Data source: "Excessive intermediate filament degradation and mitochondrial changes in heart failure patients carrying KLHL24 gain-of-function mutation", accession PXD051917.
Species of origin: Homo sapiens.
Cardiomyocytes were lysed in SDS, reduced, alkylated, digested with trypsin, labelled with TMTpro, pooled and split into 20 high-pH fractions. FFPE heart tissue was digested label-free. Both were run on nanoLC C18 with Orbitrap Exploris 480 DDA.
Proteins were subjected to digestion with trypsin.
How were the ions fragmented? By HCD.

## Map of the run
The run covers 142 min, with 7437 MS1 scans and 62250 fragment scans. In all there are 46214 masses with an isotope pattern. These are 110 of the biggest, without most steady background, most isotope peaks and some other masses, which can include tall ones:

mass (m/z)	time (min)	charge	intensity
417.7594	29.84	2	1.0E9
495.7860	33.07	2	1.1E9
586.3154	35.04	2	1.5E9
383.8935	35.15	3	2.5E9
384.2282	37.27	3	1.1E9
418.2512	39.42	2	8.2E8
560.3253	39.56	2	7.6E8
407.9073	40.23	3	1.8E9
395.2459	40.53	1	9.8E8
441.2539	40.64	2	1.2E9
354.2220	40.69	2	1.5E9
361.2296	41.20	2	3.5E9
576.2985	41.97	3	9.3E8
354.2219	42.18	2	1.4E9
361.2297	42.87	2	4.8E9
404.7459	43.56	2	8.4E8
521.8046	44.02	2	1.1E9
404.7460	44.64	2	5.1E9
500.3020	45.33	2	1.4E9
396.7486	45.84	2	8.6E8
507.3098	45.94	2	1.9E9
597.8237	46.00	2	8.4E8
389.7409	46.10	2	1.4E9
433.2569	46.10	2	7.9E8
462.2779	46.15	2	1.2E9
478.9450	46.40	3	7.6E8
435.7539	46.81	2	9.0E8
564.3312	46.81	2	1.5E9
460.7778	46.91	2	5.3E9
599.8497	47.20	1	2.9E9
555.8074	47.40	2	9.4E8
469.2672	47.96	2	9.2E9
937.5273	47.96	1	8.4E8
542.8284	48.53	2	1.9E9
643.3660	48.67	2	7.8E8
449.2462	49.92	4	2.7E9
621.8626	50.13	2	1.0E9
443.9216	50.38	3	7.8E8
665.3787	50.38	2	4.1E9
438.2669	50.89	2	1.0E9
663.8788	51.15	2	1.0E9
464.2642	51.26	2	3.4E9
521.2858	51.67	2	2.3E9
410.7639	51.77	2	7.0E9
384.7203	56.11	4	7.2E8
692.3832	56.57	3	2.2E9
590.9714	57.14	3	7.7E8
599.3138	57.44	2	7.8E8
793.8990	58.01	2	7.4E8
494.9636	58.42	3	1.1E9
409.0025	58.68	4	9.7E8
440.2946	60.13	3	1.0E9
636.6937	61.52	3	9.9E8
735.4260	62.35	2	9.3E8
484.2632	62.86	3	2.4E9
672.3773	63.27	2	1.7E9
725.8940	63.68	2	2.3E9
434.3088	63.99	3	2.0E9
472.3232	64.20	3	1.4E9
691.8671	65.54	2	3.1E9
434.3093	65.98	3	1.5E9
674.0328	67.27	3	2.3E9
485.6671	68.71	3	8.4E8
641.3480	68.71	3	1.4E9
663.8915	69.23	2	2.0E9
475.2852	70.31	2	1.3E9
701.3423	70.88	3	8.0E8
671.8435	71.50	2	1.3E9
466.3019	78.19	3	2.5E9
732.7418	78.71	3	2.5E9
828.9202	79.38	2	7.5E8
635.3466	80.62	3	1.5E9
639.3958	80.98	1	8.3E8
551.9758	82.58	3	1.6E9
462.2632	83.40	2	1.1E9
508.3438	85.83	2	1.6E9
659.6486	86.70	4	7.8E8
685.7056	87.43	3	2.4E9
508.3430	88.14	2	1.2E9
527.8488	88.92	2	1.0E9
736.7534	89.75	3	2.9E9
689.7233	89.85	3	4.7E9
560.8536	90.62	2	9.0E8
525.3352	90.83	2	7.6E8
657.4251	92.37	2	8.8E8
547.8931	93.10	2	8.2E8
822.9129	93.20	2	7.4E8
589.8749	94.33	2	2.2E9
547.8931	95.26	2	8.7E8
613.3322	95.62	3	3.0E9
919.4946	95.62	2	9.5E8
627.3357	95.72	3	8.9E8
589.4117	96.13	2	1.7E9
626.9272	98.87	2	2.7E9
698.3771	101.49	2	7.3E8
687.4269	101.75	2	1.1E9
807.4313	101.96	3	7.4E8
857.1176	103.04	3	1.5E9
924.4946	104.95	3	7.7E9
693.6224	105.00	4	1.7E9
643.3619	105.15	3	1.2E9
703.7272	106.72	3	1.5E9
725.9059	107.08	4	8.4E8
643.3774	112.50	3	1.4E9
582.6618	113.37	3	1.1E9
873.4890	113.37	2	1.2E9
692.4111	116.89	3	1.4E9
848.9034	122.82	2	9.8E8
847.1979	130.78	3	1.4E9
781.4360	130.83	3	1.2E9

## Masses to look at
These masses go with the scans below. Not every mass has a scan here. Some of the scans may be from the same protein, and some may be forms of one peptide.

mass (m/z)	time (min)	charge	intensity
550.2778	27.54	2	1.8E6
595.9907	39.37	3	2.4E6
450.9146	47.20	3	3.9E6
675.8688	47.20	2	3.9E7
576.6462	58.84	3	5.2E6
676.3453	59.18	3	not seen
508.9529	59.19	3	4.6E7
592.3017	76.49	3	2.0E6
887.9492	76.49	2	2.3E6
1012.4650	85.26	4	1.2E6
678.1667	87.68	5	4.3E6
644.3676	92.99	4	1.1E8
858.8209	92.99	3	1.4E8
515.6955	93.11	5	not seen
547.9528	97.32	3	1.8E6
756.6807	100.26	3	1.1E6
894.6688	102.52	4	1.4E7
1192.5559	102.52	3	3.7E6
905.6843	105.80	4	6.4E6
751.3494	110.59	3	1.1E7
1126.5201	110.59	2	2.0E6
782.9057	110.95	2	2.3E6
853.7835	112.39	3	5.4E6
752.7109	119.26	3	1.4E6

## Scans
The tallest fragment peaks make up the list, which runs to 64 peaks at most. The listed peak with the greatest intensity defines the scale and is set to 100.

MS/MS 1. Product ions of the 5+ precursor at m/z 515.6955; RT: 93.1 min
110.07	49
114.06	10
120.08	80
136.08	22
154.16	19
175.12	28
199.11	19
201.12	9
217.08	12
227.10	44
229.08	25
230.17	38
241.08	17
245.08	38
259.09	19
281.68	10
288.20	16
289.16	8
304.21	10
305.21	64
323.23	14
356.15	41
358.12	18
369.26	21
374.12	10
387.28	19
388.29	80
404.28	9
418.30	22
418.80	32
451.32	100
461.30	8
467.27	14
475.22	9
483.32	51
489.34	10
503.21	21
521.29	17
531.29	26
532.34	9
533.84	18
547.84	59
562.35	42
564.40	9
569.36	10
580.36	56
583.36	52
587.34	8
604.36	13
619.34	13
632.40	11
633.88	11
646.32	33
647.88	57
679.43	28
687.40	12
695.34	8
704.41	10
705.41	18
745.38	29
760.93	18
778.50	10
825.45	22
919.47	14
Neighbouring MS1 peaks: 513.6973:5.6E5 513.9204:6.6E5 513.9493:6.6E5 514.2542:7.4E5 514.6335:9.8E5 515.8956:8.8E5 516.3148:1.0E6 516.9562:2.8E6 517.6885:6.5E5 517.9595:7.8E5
Candidate sequences: {"(+304.21)-K(+304.21)VEEAEPEEFVVEK(+304.21)": "99%"}
Assigned peaks: 451.32 is y1; 120.08 is Imm-F; 305.21 is intact tag; 547.84 is b4^2; 647.88 is b6^2; 580.36 is y2; 583.36 is b5^2; 483.32 is b3^2; 227.10 is int EP; 562.35 is y2-H2O; 356.15 is int EPE; 418.80 is b2^2; 679.43 is y3; 825.45 is b9^2; 503.21 is int PEEF; 369.26 is b1^2; 199.11 is int EP-CO; 259.09 is int EE; 760.93 is b8^2; 241.08 is int EE-H2O; 919.47 is y13^2; 687.40 is b7-H2O^2; 778.50 is y4; 281.68 is y2-H2O^2

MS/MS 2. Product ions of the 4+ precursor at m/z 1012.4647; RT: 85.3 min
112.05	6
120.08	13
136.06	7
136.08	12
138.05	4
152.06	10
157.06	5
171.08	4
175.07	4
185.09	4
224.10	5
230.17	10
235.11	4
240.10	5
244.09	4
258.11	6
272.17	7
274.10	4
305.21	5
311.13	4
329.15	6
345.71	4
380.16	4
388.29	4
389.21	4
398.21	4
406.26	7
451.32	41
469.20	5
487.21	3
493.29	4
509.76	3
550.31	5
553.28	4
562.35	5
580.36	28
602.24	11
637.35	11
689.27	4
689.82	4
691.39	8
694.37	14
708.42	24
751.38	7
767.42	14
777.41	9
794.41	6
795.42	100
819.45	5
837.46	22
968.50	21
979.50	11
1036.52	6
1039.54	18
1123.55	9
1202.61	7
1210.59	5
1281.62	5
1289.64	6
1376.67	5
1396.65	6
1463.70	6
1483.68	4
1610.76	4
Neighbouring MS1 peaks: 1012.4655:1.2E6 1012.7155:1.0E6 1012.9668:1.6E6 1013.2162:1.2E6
Candidate sequences: {"(+304.21)-TSGSGTPSGSSADSSTSSSSSSSGVFSSSYAMEQEK(+304.21)": "99%"}
Assigned peaks: 795.42 is b6; 451.32 is y1; 580.36 is y2; 708.42 is y3; 837.46 is y4; 968.50 is y5; 1039.54 is y6; 694.37 is b5; 767.42 is a6; 120.08 is Imm-F; 136.08 is Imm-Y; 979.50 is b8; 637.35 is b4; 1123.55 is b10; 777.41 is b6-H2O; 691.39 is y3-NH3; 406.26 is b1; 1202.61 is y7; 1463.70 is y10; 1396.65 is b13; 1036.52 is b9; 1289.64 is y8; 329.15 is int PSGS; 258.11 is int EQ; 550.31 is b3; 1281.62 is b12; 562.35 is y2-H2O; 819.45 is y4-H2O; 305.21 is intact tag; 1210.59 is b11; 1376.67 is y9; 157.06 is int SS-H2O; 240.10 is int EQ-H2O; 1483.68 is b14; 1610.76 is y11; 175.07 is int SS; 235.11 is int FS; 345.71 is y3-H2O^2; 493.29 is b2; 274.10 is int SAD; 185.09 is int PS; 487.21 is int PSGSSA

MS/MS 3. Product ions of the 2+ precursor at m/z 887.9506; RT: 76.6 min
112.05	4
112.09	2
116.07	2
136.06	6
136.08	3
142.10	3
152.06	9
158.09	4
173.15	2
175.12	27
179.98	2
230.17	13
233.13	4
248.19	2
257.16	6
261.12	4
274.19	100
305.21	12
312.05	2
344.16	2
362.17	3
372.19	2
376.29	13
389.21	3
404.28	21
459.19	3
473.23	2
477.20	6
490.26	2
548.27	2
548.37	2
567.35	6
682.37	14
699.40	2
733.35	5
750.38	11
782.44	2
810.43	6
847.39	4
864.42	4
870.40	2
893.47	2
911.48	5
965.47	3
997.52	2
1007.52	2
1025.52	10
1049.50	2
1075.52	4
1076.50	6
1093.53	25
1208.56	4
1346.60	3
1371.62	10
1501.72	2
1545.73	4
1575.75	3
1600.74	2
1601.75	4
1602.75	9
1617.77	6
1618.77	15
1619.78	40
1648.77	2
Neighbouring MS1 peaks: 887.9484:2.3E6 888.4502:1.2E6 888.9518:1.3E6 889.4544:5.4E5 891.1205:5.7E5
Candidate sequences: {"(+304.21)-VYDQTNPYTDVR": "99%"}
Assigned peaks: 274.19 is y2; 175.12 is y1; 1093.53 is y9; 404.28 is b1; 682.37 is b3; 376.29 is a1; 305.21 is intact tag; 750.38 is y6; 1025.52 is b6; 1371.62 is y11; 477.20 is int PYTD; 1076.50 is y9-NH3; 257.16 is y2-NH3; 567.35 is b2; 810.43 is b4; 911.48 is b5; 733.35 is y6-NH3; 158.09 is y1-NH3; 1075.52 is y9-H2O; 847.39 is y7-NH3; 261.12 is int PY; 1208.56 is y10; 864.42 is y7; 233.13 is int PY-CO; 965.47 is y8; 389.21 is y3; 362.17 is int PYT; 459.19 is int DQTN; 136.08 is Imm-Y; 344.16 is int PYT-H2O; 112.09 is Imm-R-NH3; 1501.72 is b10; 893.47 is b5-H2O; 782.44 is a4; 473.23 is y4-NH3; 490.26 is y4; 1007.52 is b6-H2O; 372.19 is y3-NH3; 997.52 is a6

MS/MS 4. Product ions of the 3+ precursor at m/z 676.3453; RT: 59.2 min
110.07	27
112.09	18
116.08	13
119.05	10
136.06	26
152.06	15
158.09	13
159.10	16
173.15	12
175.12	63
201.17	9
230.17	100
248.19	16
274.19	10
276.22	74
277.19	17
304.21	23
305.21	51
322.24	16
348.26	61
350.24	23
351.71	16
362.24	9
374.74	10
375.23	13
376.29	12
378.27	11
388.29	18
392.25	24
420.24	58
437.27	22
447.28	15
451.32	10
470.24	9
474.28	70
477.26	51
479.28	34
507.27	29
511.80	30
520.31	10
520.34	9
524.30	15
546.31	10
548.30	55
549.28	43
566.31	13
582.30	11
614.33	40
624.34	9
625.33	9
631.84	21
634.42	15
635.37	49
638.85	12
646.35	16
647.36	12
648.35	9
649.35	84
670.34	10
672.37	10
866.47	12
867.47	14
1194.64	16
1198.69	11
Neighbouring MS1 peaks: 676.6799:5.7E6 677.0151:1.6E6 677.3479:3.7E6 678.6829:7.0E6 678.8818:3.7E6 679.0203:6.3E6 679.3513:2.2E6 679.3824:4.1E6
Candidate sequences: not identified

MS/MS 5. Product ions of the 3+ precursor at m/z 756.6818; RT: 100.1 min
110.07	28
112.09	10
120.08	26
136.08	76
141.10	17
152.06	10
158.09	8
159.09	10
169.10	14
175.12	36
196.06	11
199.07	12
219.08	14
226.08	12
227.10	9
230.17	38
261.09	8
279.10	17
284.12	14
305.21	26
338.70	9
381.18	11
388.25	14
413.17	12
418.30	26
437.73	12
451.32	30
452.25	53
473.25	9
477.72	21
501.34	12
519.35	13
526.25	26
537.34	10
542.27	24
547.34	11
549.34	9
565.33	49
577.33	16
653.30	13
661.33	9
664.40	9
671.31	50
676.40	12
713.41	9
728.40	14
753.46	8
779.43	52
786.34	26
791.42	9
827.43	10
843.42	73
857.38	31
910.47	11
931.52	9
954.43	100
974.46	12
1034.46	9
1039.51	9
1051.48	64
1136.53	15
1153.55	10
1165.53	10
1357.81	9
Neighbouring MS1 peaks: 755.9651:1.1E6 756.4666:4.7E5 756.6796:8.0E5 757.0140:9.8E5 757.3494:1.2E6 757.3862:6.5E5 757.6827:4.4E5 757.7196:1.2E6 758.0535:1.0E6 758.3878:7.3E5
Candidate sequences: {"(+304.21)-M(+15.99)LYDMENPPADEYFGR": "99%"}
Assigned peaks: 954.43 is y8; 136.08 is Imm-Y; 843.42 is b4; 1051.48 is y9; 452.25 is b1; 779.43 is b4-CH4SO; 671.31 is y5; 565.33 is b2; 175.12 is y1; 857.38 is y7; 305.21 is intact tag; 786.34 is y6; 526.25 is y9^2; 120.08 is Imm-F; 542.27 is y4; 477.72 is y8^2; 141.10 is int PA-CO; 279.10 is int YD; 284.12 is int PAD; 728.40 is b3; 169.10 is int PA; 653.30 is y5-H2O; 413.17 is int PADE; 501.34 is b2-CH4SO; 974.46 is b5; 381.18 is int PPAD; 910.47 is b5-CH4SO; 112.09 is Imm-R-NH3; 1165.53 is y10; 1153.55 is b7-CH4SO; 537.34 is a2; 664.40 is b3-CH4SO; 1039.51 is b6-CH4SO; 1034.46 is y9-NH3; 158.09 is y1-NH3; 261.09 is int ME

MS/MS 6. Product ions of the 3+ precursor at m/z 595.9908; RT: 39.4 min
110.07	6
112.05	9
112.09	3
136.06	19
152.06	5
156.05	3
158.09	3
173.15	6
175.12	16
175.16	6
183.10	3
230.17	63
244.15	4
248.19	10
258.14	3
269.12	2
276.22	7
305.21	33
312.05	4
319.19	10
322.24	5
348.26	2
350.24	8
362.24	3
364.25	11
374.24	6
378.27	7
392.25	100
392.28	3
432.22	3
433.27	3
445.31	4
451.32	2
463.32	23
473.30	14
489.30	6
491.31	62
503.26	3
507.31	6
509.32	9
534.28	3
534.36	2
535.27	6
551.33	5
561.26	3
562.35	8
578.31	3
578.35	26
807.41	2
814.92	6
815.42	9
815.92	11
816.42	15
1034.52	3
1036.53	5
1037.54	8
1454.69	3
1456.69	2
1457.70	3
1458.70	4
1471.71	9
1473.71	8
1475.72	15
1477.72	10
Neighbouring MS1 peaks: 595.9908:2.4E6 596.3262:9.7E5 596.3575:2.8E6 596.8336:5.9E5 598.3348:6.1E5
Candidate sequences: {"(+304.21)-QGSSK(+304.21)EEQER": "90%"}
Assigned peaks: 305.21 is intact tag; 175.12 is y1; 112.09 is Imm-R-NH3; 158.09 is y1-NH3; 432.22 is y3; 433.27 is b1; 561.26 is y4

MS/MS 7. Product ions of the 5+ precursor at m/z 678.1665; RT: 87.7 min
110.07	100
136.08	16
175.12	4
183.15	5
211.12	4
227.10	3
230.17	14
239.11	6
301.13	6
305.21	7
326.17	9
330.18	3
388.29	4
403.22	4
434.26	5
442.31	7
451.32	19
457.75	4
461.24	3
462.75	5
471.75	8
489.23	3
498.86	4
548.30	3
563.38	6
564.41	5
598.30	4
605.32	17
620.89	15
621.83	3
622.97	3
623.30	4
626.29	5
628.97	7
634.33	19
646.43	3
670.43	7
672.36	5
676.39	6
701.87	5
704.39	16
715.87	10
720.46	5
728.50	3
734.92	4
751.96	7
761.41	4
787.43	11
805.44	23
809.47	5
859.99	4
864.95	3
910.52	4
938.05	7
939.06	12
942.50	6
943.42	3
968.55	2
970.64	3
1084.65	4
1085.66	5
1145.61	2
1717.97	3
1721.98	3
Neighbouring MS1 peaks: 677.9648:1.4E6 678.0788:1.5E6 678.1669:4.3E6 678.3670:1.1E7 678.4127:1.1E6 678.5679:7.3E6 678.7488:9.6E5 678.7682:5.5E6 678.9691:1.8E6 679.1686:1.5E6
Candidate sequences: {"(+304.21)-ENGVTHPIDYHTTDYVDEIK(+304.21)K(+304.21)": "99%"}
Assigned peaks: 110.07 is Imm-H; 805.44 is b5; 634.33 is b9^2; 451.32 is y1; 605.32 is b3; 136.08 is Imm-Y; 704.39 is b4; 620.89 is y5^2; 787.43 is b5-H2O; 715.87 is b10^2; 326.17 is int PID; 471.75 is b6^2; 628.97 is b14^3; 751.96 is y7^2; 305.21 is intact tag; 442.31 is y2^2; 670.43 is y6^2; 942.50 is b6; 563.38 is y4^2; 301.13 is int YH; 676.39 is a4; 239.11 is int TH; 434.26 is b1; 462.75 is b6-H2O^2; 626.29 is int PIDYH; 809.47 is y8^2; 910.52 is y10^2; 859.99 is y9^2; 498.86 is y3^2; 211.12 is int TH-CO; 548.30 is b2; 489.23 is int PIDY

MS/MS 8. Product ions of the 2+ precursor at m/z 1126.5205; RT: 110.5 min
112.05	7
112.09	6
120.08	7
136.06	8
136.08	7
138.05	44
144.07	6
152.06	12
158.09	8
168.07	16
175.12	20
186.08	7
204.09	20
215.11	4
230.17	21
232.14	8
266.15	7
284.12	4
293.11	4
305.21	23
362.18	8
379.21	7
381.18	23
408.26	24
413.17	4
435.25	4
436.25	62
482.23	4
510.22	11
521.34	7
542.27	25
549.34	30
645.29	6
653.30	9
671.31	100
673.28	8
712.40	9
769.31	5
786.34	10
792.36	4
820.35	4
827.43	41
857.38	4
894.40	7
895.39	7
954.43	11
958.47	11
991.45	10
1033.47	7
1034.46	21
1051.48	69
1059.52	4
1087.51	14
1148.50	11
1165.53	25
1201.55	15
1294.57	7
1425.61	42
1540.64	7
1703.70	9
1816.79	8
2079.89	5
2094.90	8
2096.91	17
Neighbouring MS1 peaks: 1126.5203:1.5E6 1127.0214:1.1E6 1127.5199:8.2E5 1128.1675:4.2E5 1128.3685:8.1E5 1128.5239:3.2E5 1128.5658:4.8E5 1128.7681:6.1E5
Against scan 5, this peptide measures about 16.00 Da lighter. The peaks in common include that scan's y1, y4, y5, y6, y7, y8, y9 and y10. Moved by the same mass: that scan's b1 to 436.25, b2 to 549.34, b3 to 712.40, b4 to 827.43, b5 to 958.47.
Candidate sequences: {"(+304.21)-MLYDMENPPADEYFGR": "99%"}
Assigned peaks: 671.31 is y5; 1051.48 is y9; 436.25 is b1; 1425.61 is y12; 827.43 is b4; 549.34 is b2; 1165.53 is y10; 542.27 is y4; 408.26 is a1; 381.18 is int PPAD; 305.21 is intact tag; 1034.46 is y9-NH3; 175.12 is y1; 1201.55 is b7; 1087.51 is b6; 954.43 is y8; 510.22 is int PPADE; 1148.50 is y10-NH3; 958.47 is b5; 786.34 is y6; 653.30 is y5-H2O; 712.40 is b3; 1703.70 is y14; 232.14 is y2; 673.28 is int PPADEY; 362.18 is y3-NH3; 1816.79 is y15; 158.09 is y1-NH3; 120.08 is Imm-F; 1294.57 is y11; 136.08 is Imm-Y; 521.34 is a2; 379.21 is y3; 266.15 is int PPA; 1033.47 is y9-H2O; 1540.64 is y13; 112.09 is Imm-R-NH3; 769.31 is y6-NH3; 215.11 is y2-NH3; 857.38 is y7; 1059.52 is a6; 413.17 is int PADE; 284.12 is int PAD; 293.11 is int EY

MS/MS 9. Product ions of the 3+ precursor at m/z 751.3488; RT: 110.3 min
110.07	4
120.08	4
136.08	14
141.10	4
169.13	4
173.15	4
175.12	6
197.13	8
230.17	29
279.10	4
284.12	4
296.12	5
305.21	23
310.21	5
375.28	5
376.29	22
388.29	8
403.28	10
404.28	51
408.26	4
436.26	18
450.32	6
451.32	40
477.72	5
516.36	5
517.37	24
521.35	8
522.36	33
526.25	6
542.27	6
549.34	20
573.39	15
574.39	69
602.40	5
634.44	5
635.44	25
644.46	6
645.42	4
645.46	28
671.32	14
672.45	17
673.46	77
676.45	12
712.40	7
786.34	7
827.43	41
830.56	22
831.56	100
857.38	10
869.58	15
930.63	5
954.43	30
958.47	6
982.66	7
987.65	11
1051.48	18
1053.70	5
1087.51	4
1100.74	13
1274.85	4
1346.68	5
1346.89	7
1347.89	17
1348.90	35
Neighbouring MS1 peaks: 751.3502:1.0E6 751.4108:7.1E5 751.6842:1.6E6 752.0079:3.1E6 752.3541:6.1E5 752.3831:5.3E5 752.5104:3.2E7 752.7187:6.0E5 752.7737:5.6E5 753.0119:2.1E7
Same neutral mass as scan 8, in a different charge state and at about the same time. Recurring here: that scan's b6, y1, y4, y5, y6, y7, y8 and y9.
Candidate sequences: {"(+304.21)-MLYDMENPPADEYFGR": "99%"}
Assigned peaks: 827.43 is b4; 954.43 is y8; 305.21 is intact tag; 549.34 is b2; 436.26 is b1; 1051.48 is y9; 136.08 is Imm-Y; 671.32 is y5; 857.38 is y7; 786.34 is y6; 712.40 is b3; 175.12 is y1; 542.27 is y4; 958.47 is b5; 526.25 is y9^2; 477.72 is y8^2; 120.08 is Imm-F; 284.12 is int PAD; 408.26 is a1; 1087.51 is b6

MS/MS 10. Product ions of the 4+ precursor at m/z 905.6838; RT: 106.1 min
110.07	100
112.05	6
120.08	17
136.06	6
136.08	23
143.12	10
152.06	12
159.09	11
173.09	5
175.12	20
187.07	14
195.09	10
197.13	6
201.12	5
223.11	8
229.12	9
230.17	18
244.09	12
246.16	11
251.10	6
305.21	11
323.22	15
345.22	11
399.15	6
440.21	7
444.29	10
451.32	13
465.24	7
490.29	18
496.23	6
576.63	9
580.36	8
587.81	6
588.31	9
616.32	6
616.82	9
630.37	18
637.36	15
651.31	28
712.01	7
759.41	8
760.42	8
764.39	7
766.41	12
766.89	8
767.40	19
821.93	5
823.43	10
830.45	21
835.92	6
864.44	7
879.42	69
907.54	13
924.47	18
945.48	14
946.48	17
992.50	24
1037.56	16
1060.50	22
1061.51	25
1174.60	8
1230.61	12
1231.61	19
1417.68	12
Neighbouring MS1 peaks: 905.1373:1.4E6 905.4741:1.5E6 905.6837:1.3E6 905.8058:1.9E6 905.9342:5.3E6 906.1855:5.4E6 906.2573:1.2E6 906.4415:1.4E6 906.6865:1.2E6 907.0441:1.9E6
Candidate sequences: {"(+304.21)-GGAFEGTLHGPFGHGYGEGAGEGIDDAEWVVAR": "99%"}
Assigned peaks: 110.07 is Imm-H; 1061.51 is y9 isotope; 136.08 is Imm-Y; 1060.50 is y9; 830.45 is y7; 175.12 is y1; 490.29 is b3; 630.37 is y5; 924.47 is b7; 120.08 is Imm-F; 1037.56 is b8; 637.36 is b4; 187.07 is int EG; 945.48 is y8; 766.41 is b5; 244.09 is int GEG; 1230.61 is y11; 159.09 is Imm-W; 345.22 is y3; 246.16 is y2; 305.21 is intact tag; 444.29 is y4; 823.43 is b6; 195.09 is int HG; 229.12 is int ID; 616.82 is b10^2 isotope; 588.31 is b9^2 isotope; 766.89 is b13^2; 759.41 is y6; 587.81 is b9^2; 496.23 is int PFGHG; 616.32 is b10^2; 201.12 is int ID-CO

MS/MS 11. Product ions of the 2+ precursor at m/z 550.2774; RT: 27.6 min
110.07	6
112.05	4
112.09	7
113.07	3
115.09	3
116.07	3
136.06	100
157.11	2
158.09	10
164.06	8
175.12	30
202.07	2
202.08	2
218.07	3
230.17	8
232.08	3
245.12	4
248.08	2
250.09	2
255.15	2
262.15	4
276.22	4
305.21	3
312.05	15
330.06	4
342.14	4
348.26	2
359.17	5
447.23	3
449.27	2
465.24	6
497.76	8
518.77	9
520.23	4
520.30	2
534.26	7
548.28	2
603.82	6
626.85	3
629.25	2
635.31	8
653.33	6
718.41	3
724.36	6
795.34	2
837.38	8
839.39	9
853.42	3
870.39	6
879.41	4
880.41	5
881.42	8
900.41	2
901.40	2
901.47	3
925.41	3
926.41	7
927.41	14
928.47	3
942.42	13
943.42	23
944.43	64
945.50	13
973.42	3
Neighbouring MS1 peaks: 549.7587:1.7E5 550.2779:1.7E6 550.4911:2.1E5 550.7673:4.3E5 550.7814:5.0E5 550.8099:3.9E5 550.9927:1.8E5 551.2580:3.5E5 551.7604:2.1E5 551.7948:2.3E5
Candidate sequences: {"(+304.21)-C(+57.02)STANSR": "99%"}
Assigned peaks: 175.12 is y1; 158.09 is y1-NH3; 635.31 is y6; 534.26 is b2-H2O; 112.09 is Imm-R-NH3; 653.33 is b3; 724.36 is b4; 465.24 is b1; 359.17 is y3-NH3; 262.15 is y2; 245.12 is y2-NH3; 305.21 is intact tag; 447.23 is y4; 548.28 is y5; 157.11 is y1-H2O

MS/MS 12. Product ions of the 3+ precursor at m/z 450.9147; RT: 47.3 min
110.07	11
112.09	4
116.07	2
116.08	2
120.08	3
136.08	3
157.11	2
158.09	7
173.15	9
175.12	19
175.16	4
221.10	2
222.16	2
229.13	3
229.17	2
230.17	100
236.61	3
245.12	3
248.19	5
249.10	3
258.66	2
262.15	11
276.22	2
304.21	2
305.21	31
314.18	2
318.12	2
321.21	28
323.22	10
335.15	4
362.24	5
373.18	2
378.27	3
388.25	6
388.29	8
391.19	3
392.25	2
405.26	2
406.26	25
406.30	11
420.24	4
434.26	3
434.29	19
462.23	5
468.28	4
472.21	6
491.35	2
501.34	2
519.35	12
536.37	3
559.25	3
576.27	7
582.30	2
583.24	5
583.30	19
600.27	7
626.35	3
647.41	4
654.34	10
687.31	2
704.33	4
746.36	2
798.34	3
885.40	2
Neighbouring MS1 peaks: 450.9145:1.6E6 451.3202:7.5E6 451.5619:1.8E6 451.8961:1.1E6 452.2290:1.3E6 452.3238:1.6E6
Candidate sequences: {"(+304.21)-TLQQNAESR": "99%"}
Assigned peaks: 305.21 is intact tag; 406.26 is b1; 175.12 is y1; 519.35 is b2; 262.15 is y2; 576.27 is y5; 158.09 is y1-NH3; 462.23 is y4; 112.09 is Imm-R-NH3; 704.33 is y6; 647.41 is b3; 245.12 is y2-NH3; 378.27 is a1; 391.19 is y3; 559.25 is y5-NH3; 687.31 is y6-NH3; 501.34 is b2-H2O; 491.35 is a2; 373.18 is y3-H2O; 157.11 is y1-H2O
Looks chimeric with: (+304.21)-YDAVQHC(+57.02)R, 3+, precursor 451.56. Ions: 335.15 is y2; 472.21 is y3; 583.30 is b2; 600.27 is y4; 654.34 is b3; 885.40 is y7

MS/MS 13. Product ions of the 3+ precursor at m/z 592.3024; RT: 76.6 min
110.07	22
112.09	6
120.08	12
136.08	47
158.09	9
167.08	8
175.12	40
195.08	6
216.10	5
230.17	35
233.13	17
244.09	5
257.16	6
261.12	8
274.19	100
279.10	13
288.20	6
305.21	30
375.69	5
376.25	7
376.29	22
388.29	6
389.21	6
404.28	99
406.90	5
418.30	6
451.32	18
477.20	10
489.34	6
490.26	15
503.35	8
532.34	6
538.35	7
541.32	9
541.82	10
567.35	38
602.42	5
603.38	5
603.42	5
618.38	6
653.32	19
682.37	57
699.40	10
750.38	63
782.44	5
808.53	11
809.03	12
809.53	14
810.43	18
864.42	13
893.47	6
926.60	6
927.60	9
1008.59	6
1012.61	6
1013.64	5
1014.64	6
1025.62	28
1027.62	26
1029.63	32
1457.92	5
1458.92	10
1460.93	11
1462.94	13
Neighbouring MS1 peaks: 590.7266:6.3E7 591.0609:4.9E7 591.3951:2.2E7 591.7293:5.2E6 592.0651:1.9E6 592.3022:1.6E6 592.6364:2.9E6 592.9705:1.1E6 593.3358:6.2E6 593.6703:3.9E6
The same neutral mass as scan 3, in a different charge state and at about the same time. Shared peaks include that scan's b3, b4, y1, y2, y3, y4, y6 and y7.
Candidate sequences: {"(+304.21)-VYDQTNPYTDVR": "99%"}
Assigned peaks: 274.19 is y2; 404.28 is b1; 750.38 is y6; 682.37 is b3; 136.08 is Imm-Y; 175.12 is y1; 567.35 is b2; 305.21 is intact tag; 376.29 is a1; 653.32 is y5; 810.43 is b4; 233.13 is int PY-CO; 490.26 is y4; 279.10 is int YD; 864.42 is y7; 477.20 is int PYTD; 158.09 is y1-NH3; 261.12 is int PY; 112.09 is Imm-R-NH3; 893.47 is b5-H2O; 257.16 is y2-NH3; 389.21 is y3; 216.10 is int TN; 244.09 is int DQ; 375.69 is y6^2; 782.44 is a4

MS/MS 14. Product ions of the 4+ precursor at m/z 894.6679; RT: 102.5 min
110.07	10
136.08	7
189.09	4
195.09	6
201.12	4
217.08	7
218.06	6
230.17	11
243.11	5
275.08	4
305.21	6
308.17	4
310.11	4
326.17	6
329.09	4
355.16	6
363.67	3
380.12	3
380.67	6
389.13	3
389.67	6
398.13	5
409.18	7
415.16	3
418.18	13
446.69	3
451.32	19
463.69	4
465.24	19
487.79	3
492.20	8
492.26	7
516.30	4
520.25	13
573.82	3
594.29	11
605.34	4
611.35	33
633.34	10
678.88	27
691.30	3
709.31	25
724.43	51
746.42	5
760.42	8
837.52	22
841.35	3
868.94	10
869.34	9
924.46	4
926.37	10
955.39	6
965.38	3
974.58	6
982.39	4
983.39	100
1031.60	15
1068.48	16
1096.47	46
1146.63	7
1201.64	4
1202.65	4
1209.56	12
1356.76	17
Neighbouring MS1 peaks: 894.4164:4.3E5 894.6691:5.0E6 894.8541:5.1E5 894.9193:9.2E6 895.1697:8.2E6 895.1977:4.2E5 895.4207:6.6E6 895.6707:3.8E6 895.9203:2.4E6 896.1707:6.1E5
Candidate sequences: {"(+304.21)-C(+57.02)EDC(+57.02)GGLLSEGDNQGC(+57.02)YPLDGHILC(+57.02)K(+304.21)": "99%"}
Assigned peaks: 983.39 is b6; 724.43 is y3; 1096.47 is b7; 611.35 is y2; 678.88 is y9^2; 709.31 is b3; 837.52 is y4; 451.32 is y1; 465.24 is b1; 1356.76 is y9; 1068.48 is a7; 1031.60 is y6; 520.25 is int PLDGH; 1209.56 is b8; 594.29 is b2; 926.37 is b5; 110.07 is Imm-H; 633.34 is int PLDGHI; 868.94 is y12^2; 869.34 is b4; 760.42 is y10^2; 136.08 is Imm-Y; 217.08 is int SE; 1146.63 is y7; 974.58 is y5; 305.21 is intact tag; 218.06 is int C(+57.02)G; 195.09 is int GH; 326.17 is int PLD; 955.39 is a6; 243.11 is int NQ; 189.09 is int SE-CO; 308.17 is int GHI; 310.11 is int DGH; 924.46 is y13-NH3^2; 516.30 is y6^2; 275.08 is int C(+57.02)GG; 201.12 is int LS; 691.30 is b3-H2O; 573.82 is y7^2; 841.35 is a4; 965.38 is b6-H2O; 487.79 is y5^2; 389.13 is int SEGD; 415.16 is int GDNQ

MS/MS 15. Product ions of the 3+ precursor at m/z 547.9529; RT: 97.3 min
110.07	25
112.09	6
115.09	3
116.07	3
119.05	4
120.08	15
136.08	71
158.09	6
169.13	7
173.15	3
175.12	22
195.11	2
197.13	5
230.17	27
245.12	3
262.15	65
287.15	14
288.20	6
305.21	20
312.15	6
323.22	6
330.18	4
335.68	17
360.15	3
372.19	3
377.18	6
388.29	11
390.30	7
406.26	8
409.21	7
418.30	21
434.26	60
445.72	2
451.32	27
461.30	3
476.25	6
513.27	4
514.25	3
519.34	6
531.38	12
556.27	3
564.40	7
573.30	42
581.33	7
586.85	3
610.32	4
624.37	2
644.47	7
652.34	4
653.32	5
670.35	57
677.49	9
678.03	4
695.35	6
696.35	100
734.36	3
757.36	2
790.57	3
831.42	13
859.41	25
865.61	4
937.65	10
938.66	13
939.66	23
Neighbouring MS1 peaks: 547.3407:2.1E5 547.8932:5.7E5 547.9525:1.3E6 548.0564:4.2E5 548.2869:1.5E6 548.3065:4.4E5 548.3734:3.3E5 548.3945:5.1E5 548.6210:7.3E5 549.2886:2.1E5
Candidate sequences: {"(+304.21)-EFDYLPPVDSR": "99%"}
Assigned peaks: 696.35 is b3; 136.08 is Imm-Y; 262.15 is y2; 434.26 is b1; 670.35 is y6; 573.30 is y5; 859.41 is b4; 175.12 is y1; 305.21 is intact tag; 335.68 is y6^2; 120.08 is Imm-F; 287.15 is y5^2; 831.42 is a4; 406.26 is a1; 169.13 is int PV-CO; 409.21 is int PPVD; 581.33 is b2; 476.25 is y4; 312.15 is int PVD; 158.09 is y1-NH3; 377.18 is y3; 112.09 is Imm-R-NH3; 197.13 is int PV; 653.32 is y6-NH3; 652.34 is y6-H2O; 360.15 is y3-NH3; 556.27 is y5-NH3; 245.12 is y2-NH3; 195.11 is int PP

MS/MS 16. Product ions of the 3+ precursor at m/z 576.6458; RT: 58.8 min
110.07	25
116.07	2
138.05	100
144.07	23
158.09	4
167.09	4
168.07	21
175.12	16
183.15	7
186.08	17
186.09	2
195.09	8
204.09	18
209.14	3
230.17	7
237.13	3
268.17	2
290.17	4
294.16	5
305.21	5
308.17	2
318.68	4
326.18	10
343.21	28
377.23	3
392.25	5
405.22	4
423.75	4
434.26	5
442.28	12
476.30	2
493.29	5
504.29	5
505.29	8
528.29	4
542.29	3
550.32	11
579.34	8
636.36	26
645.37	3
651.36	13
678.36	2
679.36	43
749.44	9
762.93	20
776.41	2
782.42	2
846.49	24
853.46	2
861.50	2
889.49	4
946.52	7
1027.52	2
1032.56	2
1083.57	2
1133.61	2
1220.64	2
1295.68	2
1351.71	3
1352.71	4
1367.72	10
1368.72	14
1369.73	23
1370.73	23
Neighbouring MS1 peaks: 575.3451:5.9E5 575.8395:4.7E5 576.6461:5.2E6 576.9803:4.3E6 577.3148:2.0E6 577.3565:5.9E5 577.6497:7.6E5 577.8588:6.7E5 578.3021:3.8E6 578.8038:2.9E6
Candidate sequences: {"(+304.21)-STGEPLGHVPAR with O-linked sugar of composition HexNAc1 (+203.079 Da); the site is not settled": "90%"}
Assigned peaks: 138.05 is ox HexNAc fragment; 679.36 is b4; 343.21 is y3; 636.36 is y6; 110.07 is Imm-H; 846.49 is y8; 144.07 is ox HexNAc fragment; 168.07 is ox HexNAc-2H2O; 762.93 is Y0^2; 204.09 is ox HexNAc; 186.08 is ox HexNAc-H2O; 175.12 is y1; 651.36 is a4; 442.28 is y4; 550.32 is b3; 326.18 is y3-NH3; 749.44 is y7; 579.34 is y5; 195.09 is int GH; 946.52 is b7; 392.25 is b1; 504.29 is int PLGHV; 305.21 is intact tag; 294.16 is int GHV; 493.29 is b2; 423.75 is y8^2; 405.22 is int PLGH; 318.68 is y6^2; 889.49 is b6; 158.09 is y1-NH3; 290.17 is y5^2; 167.09 is int GH-CO; 542.29 is b8^2; 209.14 is int HV-CO; 237.13 is int HV; 1133.61 is y11; 1032.56 is y10; 308.17 is int LGH; 776.41 is b5; 861.50 is a6; 1083.57 is b8; 268.17 is int PLG

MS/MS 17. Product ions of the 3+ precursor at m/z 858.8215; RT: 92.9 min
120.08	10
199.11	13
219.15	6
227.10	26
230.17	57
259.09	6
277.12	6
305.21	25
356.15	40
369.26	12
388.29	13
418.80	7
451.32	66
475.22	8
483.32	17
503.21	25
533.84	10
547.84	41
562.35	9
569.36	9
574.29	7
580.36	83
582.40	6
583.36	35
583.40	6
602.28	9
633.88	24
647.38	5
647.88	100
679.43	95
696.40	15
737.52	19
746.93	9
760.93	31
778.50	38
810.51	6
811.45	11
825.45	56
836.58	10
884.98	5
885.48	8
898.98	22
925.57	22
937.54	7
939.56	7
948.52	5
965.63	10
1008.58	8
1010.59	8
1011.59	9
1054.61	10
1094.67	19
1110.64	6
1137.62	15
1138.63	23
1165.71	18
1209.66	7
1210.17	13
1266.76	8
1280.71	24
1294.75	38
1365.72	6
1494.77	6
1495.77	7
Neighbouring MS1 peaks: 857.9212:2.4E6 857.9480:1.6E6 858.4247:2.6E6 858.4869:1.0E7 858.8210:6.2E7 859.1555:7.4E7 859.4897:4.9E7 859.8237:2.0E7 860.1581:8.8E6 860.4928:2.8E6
Same neutral mass as scan 1, at another charge and at about the same time. The peaks in common include scan 1's b5^2, b6^2, b8^2, b9^2, y1, y2, y3 and y4.
Candidate sequences: {"(+304.21)-K(+304.21)VEEAEPEEFVVEK(+304.21)": "99%"}
Assigned peaks: 647.88 is b6^2; 679.43 is y3; 580.36 is y2; 451.32 is y1; 825.45 is b9^2; 547.84 is b4^2; 356.15 is int EPE; 778.50 is y4; 1294.75 is b6; 583.36 is b5^2; 760.93 is b8^2; 227.10 is int EP; 503.21 is int PEEF; 305.21 is intact tag; 1280.71 is y8; 898.98 is b10^2; 925.57 is y5; 737.52 is b1; 1094.67 is b4; 1165.71 is b5; 483.32 is b3^2; 696.40 is b7^2; 199.11 is int EP-CO; 369.26 is b1^2; 1054.61 is y6; 836.58 is b2; 120.08 is Imm-F; 965.63 is b3; 602.28 is int PEEFV; 562.35 is y2-H2O; 1266.76 is a6; 418.80 is b2^2; 277.12 is int EF; 259.09 is int EE; 948.52 is b11^2

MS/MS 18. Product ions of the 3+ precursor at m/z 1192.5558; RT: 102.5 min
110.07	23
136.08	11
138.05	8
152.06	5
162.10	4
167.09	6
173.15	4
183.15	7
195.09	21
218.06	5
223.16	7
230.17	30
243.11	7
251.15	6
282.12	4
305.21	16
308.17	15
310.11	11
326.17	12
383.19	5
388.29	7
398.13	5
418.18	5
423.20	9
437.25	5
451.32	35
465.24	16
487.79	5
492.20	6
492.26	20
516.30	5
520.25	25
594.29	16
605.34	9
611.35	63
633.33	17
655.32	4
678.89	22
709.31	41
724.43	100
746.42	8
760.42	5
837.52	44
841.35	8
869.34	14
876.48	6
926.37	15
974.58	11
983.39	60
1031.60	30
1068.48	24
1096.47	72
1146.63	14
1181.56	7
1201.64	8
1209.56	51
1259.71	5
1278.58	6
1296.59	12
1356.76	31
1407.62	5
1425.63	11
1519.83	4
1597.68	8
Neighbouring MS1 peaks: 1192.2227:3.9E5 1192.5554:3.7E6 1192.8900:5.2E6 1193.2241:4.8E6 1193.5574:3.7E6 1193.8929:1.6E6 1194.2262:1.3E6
The same neutral mass as scan 14, at another charge and at about the same time. Shared peaks include scan 14's y5, y5^2, y6, y6^2, y7, y9, y9^2 and y10^2.
Candidate sequences: {"(+304.21)-C(+57.02)EDC(+57.02)GGLLSEGDNQGC(+57.02)YPLDGHILC(+57.02)K(+304.21)": "99%"}
Assigned peaks: 724.43 is y3; 1096.47 is b7; 611.35 is y2; 983.39 is b6; 1209.56 is b8; 837.52 is y4; 709.31 is b3; 451.32 is y1; 1356.76 is y9; 1031.60 is y6; 520.25 is int PLDGH; 1068.48 is a7; 110.07 is Imm-H; 678.89 is y9^2; 195.09 is int GH; 633.33 is int PLDGHI; 465.24 is b1; 305.21 is intact tag; 594.29 is b2; 308.17 is int GHI; 926.37 is b5; 869.34 is b4; 1146.63 is y7; 1296.59 is b9; 326.17 is int PLD; 310.11 is int DGH; 974.58 is y5; 1425.63 is b10; 136.08 is Imm-Y; 423.20 is int LDGH; 841.35 is a4; 1597.68 is b12; 243.11 is int NQ; 1181.56 is a8; 223.16 is int HI-CO; 251.15 is int HI; 167.09 is int GH-CO; 1278.58 is b9-H2O; 218.06 is int C(+57.02)G; 760.42 is y10^2; 1259.71 is y8; 487.79 is y5^2; 437.25 is a1; 516.30 is y6^2; 383.19 is int PLDG; 1407.62 is b10-H2O; 1519.83 is y10

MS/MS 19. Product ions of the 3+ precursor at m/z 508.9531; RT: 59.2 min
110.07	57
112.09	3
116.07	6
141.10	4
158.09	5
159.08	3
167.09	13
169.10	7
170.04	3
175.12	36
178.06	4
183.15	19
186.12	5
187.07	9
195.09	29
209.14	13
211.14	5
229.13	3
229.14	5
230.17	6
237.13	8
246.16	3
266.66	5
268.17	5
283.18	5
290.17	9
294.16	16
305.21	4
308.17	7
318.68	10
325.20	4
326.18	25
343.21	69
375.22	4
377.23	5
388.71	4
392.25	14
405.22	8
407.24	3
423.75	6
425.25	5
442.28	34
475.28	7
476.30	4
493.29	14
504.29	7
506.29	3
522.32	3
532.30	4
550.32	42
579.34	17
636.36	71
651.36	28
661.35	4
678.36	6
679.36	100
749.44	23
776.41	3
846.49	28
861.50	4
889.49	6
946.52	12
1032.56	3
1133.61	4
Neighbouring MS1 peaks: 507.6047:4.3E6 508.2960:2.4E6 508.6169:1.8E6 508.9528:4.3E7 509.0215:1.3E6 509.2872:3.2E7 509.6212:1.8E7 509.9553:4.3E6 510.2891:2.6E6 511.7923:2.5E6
Candidate sequences: {"(+304.21)-STGEPLGHVPAR": "99%"}
Assigned peaks: 679.36 is b4; 636.36 is y6; 343.21 is y3; 110.07 is Imm-H; 550.32 is b3; 175.12 is y1; 442.28 is y4; 195.09 is int GH; 651.36 is a4; 846.49 is y8; 326.18 is y3-NH3; 749.44 is y7; 183.15 is int PL-CO; 579.34 is y5; 294.16 is int GHV; 392.25 is b1; 493.29 is b2; 209.14 is int HV-CO; 167.09 is int GH-CO; 946.52 is b7; 318.68 is y6^2; 290.17 is y5^2; 187.07 is int GE; 237.13 is int HV; 405.22 is int PLGH; 475.28 is b2-H2O; 308.17 is int LGH; 504.29 is int PLGHV; 169.10 is int PA; 423.75 is y8^2; 889.49 is b6; 211.14 is int PL; 268.17 is int PLG; 425.25 is y4-NH3; 158.09 is y1-NH3; 305.21 is intact tag; 532.30 is b3-H2O; 861.50 is a6; 325.20 is y3-H2O; 1133.61 is y11; 375.22 is y7^2; 141.10 is int PA-CO; 661.35 is b4-H2O; 229.13 is y2-NH3; 407.24 is int LGHV; 112.09 is Imm-R-NH3; 776.41 is b5; 1032.56 is y10; 159.08 is int TG; 522.32 is a3; 246.16 is y2

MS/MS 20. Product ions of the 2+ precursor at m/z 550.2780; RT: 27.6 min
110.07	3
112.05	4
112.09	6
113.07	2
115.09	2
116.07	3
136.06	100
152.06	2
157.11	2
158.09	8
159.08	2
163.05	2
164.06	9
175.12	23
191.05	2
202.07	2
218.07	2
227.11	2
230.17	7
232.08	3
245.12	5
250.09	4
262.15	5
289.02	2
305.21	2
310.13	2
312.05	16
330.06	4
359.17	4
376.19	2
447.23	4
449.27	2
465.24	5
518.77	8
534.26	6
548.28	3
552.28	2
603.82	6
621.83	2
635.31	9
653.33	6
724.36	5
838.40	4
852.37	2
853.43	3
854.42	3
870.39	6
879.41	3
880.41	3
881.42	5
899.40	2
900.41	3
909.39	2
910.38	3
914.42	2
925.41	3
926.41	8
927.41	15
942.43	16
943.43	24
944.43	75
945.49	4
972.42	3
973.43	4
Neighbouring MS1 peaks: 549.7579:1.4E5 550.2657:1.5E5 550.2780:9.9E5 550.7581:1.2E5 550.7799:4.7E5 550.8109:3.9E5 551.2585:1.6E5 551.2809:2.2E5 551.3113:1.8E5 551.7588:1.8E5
Same precursor as scan 11 and at about the same time. The peaks in common include scan 11's b1, b3, b4, y1, y2, y4, y5 and y6.
Candidate sequences: {"(+304.21)-C(+57.02)STANSR": "99%"}
Assigned peaks: 175.12 is y1; 635.31 is y6; 158.09 is y1-NH3; 534.26 is b2-H2O; 653.33 is b3; 112.09 is Imm-R-NH3; 724.36 is b4; 465.24 is b1; 245.12 is y2-NH3; 262.15 is y2; 359.17 is y3-NH3; 447.23 is y4; 838.40 is b5; 548.28 is y5; 552.28 is b2; 157.11 is y1-H2O; 305.21 is intact tag; 376.19 is y3

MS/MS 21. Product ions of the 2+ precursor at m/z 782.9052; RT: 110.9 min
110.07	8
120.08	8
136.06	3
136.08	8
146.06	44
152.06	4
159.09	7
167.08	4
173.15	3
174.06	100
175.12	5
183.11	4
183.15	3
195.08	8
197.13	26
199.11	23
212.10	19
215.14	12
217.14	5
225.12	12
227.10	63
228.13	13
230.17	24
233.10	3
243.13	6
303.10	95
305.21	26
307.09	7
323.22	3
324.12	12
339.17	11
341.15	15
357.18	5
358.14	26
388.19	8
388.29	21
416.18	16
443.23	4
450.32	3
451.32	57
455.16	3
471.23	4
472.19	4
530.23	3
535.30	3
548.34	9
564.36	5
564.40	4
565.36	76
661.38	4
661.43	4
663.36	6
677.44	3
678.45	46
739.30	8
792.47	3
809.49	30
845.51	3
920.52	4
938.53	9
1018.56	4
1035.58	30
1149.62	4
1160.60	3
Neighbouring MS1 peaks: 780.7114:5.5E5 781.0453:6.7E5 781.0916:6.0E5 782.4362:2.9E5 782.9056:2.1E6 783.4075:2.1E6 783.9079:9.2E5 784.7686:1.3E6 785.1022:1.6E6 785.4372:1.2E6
Candidate sequences: {"(+42.01)-MEINPEMLNK(+304.21)": "99%"}
Assigned peaks: 174.06 is b1; 303.10 is b2; 565.36 is y2; 227.10 is int PE; 451.32 is y1; 678.45 is y3; 146.06 is a1; 809.49 is y4; 1035.58 is y6; 358.14 is int PEM; 305.21 is intact tag; 199.11 is int PE-CO; 212.10 is int NP; 416.18 is b3; 341.15 is int NPE; 228.13 is int IN; 225.12 is int EI-H2O; 215.14 is int EI-CO; 339.17 is int EIN-H2O; 938.53 is y5; 548.34 is y2-NH3; 388.19 is a3; 739.30 is b6-NH3; 243.13 is int EI; 357.18 is int EIN; 471.23 is int PEML; 1018.56 is y6-NH3; 920.52 is y5-H2O; 1149.62 is y7; 661.43 is y3-NH3; 472.19 is int NPEM; 792.47 is y4-NH3; 530.23 is b4

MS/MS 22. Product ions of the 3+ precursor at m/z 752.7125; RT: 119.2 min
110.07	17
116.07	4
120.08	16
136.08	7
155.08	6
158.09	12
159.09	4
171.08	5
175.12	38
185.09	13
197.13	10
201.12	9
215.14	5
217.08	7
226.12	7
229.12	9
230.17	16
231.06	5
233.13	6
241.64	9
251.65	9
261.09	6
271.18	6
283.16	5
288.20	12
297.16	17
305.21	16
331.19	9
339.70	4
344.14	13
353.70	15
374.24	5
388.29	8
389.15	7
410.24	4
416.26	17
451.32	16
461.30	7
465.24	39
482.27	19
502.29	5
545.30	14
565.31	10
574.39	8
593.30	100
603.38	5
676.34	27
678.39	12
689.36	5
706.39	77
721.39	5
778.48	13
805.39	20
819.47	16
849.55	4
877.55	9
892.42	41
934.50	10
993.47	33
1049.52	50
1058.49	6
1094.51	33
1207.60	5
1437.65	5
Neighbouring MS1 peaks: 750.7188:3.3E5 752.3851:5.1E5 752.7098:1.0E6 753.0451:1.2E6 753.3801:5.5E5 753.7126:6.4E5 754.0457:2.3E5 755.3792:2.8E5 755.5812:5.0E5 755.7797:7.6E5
Candidate sequences: {"(+304.21)-C(+57.02)QLLDDLTTSEMEQLR": "99%"}
Assigned peaks: 593.30 is b2; 706.39 is b3; 1049.52 is b6; 892.42 is y7; 465.24 is b1; 175.12 is y1; 993.47 is y8; 1094.51 is y9; 676.34 is y5; 805.39 is y6; 416.26 is y3; 305.21 is intact tag; 819.47 is b4; 545.30 is y4; 344.14 is int LDD; 288.20 is y2; 678.39 is a3; 158.09 is y1-NH3; 934.50 is b5; 197.13 is int LT-H2O; 565.31 is a2; 201.12 is int LD-CO; 229.12 is int LD; 217.08 is int SE; 389.15 is int MEQ; 261.09 is int EM; 271.18 is y2-NH3; 215.14 is int LT; 1207.60 is y10; 1437.65 is y12; 689.36 is b3-NH3; 231.06 is int DD

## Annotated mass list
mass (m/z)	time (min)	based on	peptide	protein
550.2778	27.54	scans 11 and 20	(+304.21)-C(+57.02)STANSR	USP24
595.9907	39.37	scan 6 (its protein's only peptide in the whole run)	(+304.21)-QGSSK(+304.21)EEQER	NOP14 (rests on one peptide)
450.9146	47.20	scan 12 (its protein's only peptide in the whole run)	(+304.21)-TLQQNAESR	BAG2 (rests on one peptide)
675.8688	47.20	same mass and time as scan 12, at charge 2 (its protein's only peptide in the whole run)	(+304.21)-TLQQNAESR	BAG2 (rests on one peptide)
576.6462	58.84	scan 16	(+304.21)-STGEPLGHVPAR with O-linked sugar of composition HexNAc1 (+203.079 Da); the site is not settled	LPP
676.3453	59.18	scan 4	unassigned	-
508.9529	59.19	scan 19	(+304.21)-STGEPLGHVPAR	LPP
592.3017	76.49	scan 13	(+304.21)-VYDQTNPYTDVR	USP24
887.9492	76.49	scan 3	(+304.21)-VYDQTNPYTDVR	USP24
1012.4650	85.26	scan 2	(+304.21)-TSGSGTPSGSSADSSTSSSSSSSGVFSSSYAMEQEK(+304.21)	USP24
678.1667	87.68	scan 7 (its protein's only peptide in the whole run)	(+304.21)-ENGVTHPIDYHTTDYVDEIK(+304.21)K(+304.21)	VAT1 (rests on one peptide)
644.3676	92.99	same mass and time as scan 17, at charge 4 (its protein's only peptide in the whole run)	(+304.21)-K(+304.21)VEEAEPEEFVVEK(+304.21)	CBX3 (rests on one peptide)
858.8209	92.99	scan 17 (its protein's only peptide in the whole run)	(+304.21)-K(+304.21)VEEAEPEEFVVEK(+304.21)	CBX3 (rests on one peptide)
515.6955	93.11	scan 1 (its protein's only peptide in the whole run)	(+304.21)-K(+304.21)VEEAEPEEFVVEK(+304.21)	CBX3 (rests on one peptide)
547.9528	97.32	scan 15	(+304.21)-EFDYLPPVDSR	USP24
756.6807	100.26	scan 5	(+304.21)-M(+15.99)LYDMENPPADEYFGR	LPP
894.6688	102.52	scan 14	(+304.21)-C(+57.02)EDC(+57.02)GGLLSEGDNQGC(+57.02)YPLDGHILC(+57.02)K(+304.21)	LPP
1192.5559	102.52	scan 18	(+304.21)-C(+57.02)EDC(+57.02)GGLLSEGDNQGC(+57.02)YPLDGHILC(+57.02)K(+304.21)	LPP
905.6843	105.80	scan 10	(+304.21)-GGAFEGTLHGPFGHGYGEGAGEGIDDAEWVVAR	EHD3
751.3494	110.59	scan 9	(+304.21)-MLYDMENPPADEYFGR	LPP
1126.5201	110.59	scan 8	(+304.21)-MLYDMENPPADEYFGR	LPP
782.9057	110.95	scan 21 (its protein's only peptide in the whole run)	(+42.01)-MEINPEMLNK(+304.21)	UCHL1 (rests on one peptide)
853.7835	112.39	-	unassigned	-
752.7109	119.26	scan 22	(+304.21)-C(+57.02)QLLDDLTTSEMEQLR	USP24

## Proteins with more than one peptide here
- Scans 2, 3, 11, 13, 15, 20 and 22: 5 peptides of Ubiquitin carboxyl-terminal hydrolase 24 (USP24, Q9UPU5). These scans cover residues 1034-1069, 1516-1531, 1628-1634, 1673-1683 and 2017-2028 of its 2620 residues.
- Scans 5, 8, 9, 14, 16, 18 and 19: 3 peptides of Lipoma-preferred partner (LPP, Q93052). These scans cover residues 11-22, 400-415 and 569-594 of its 612 residues.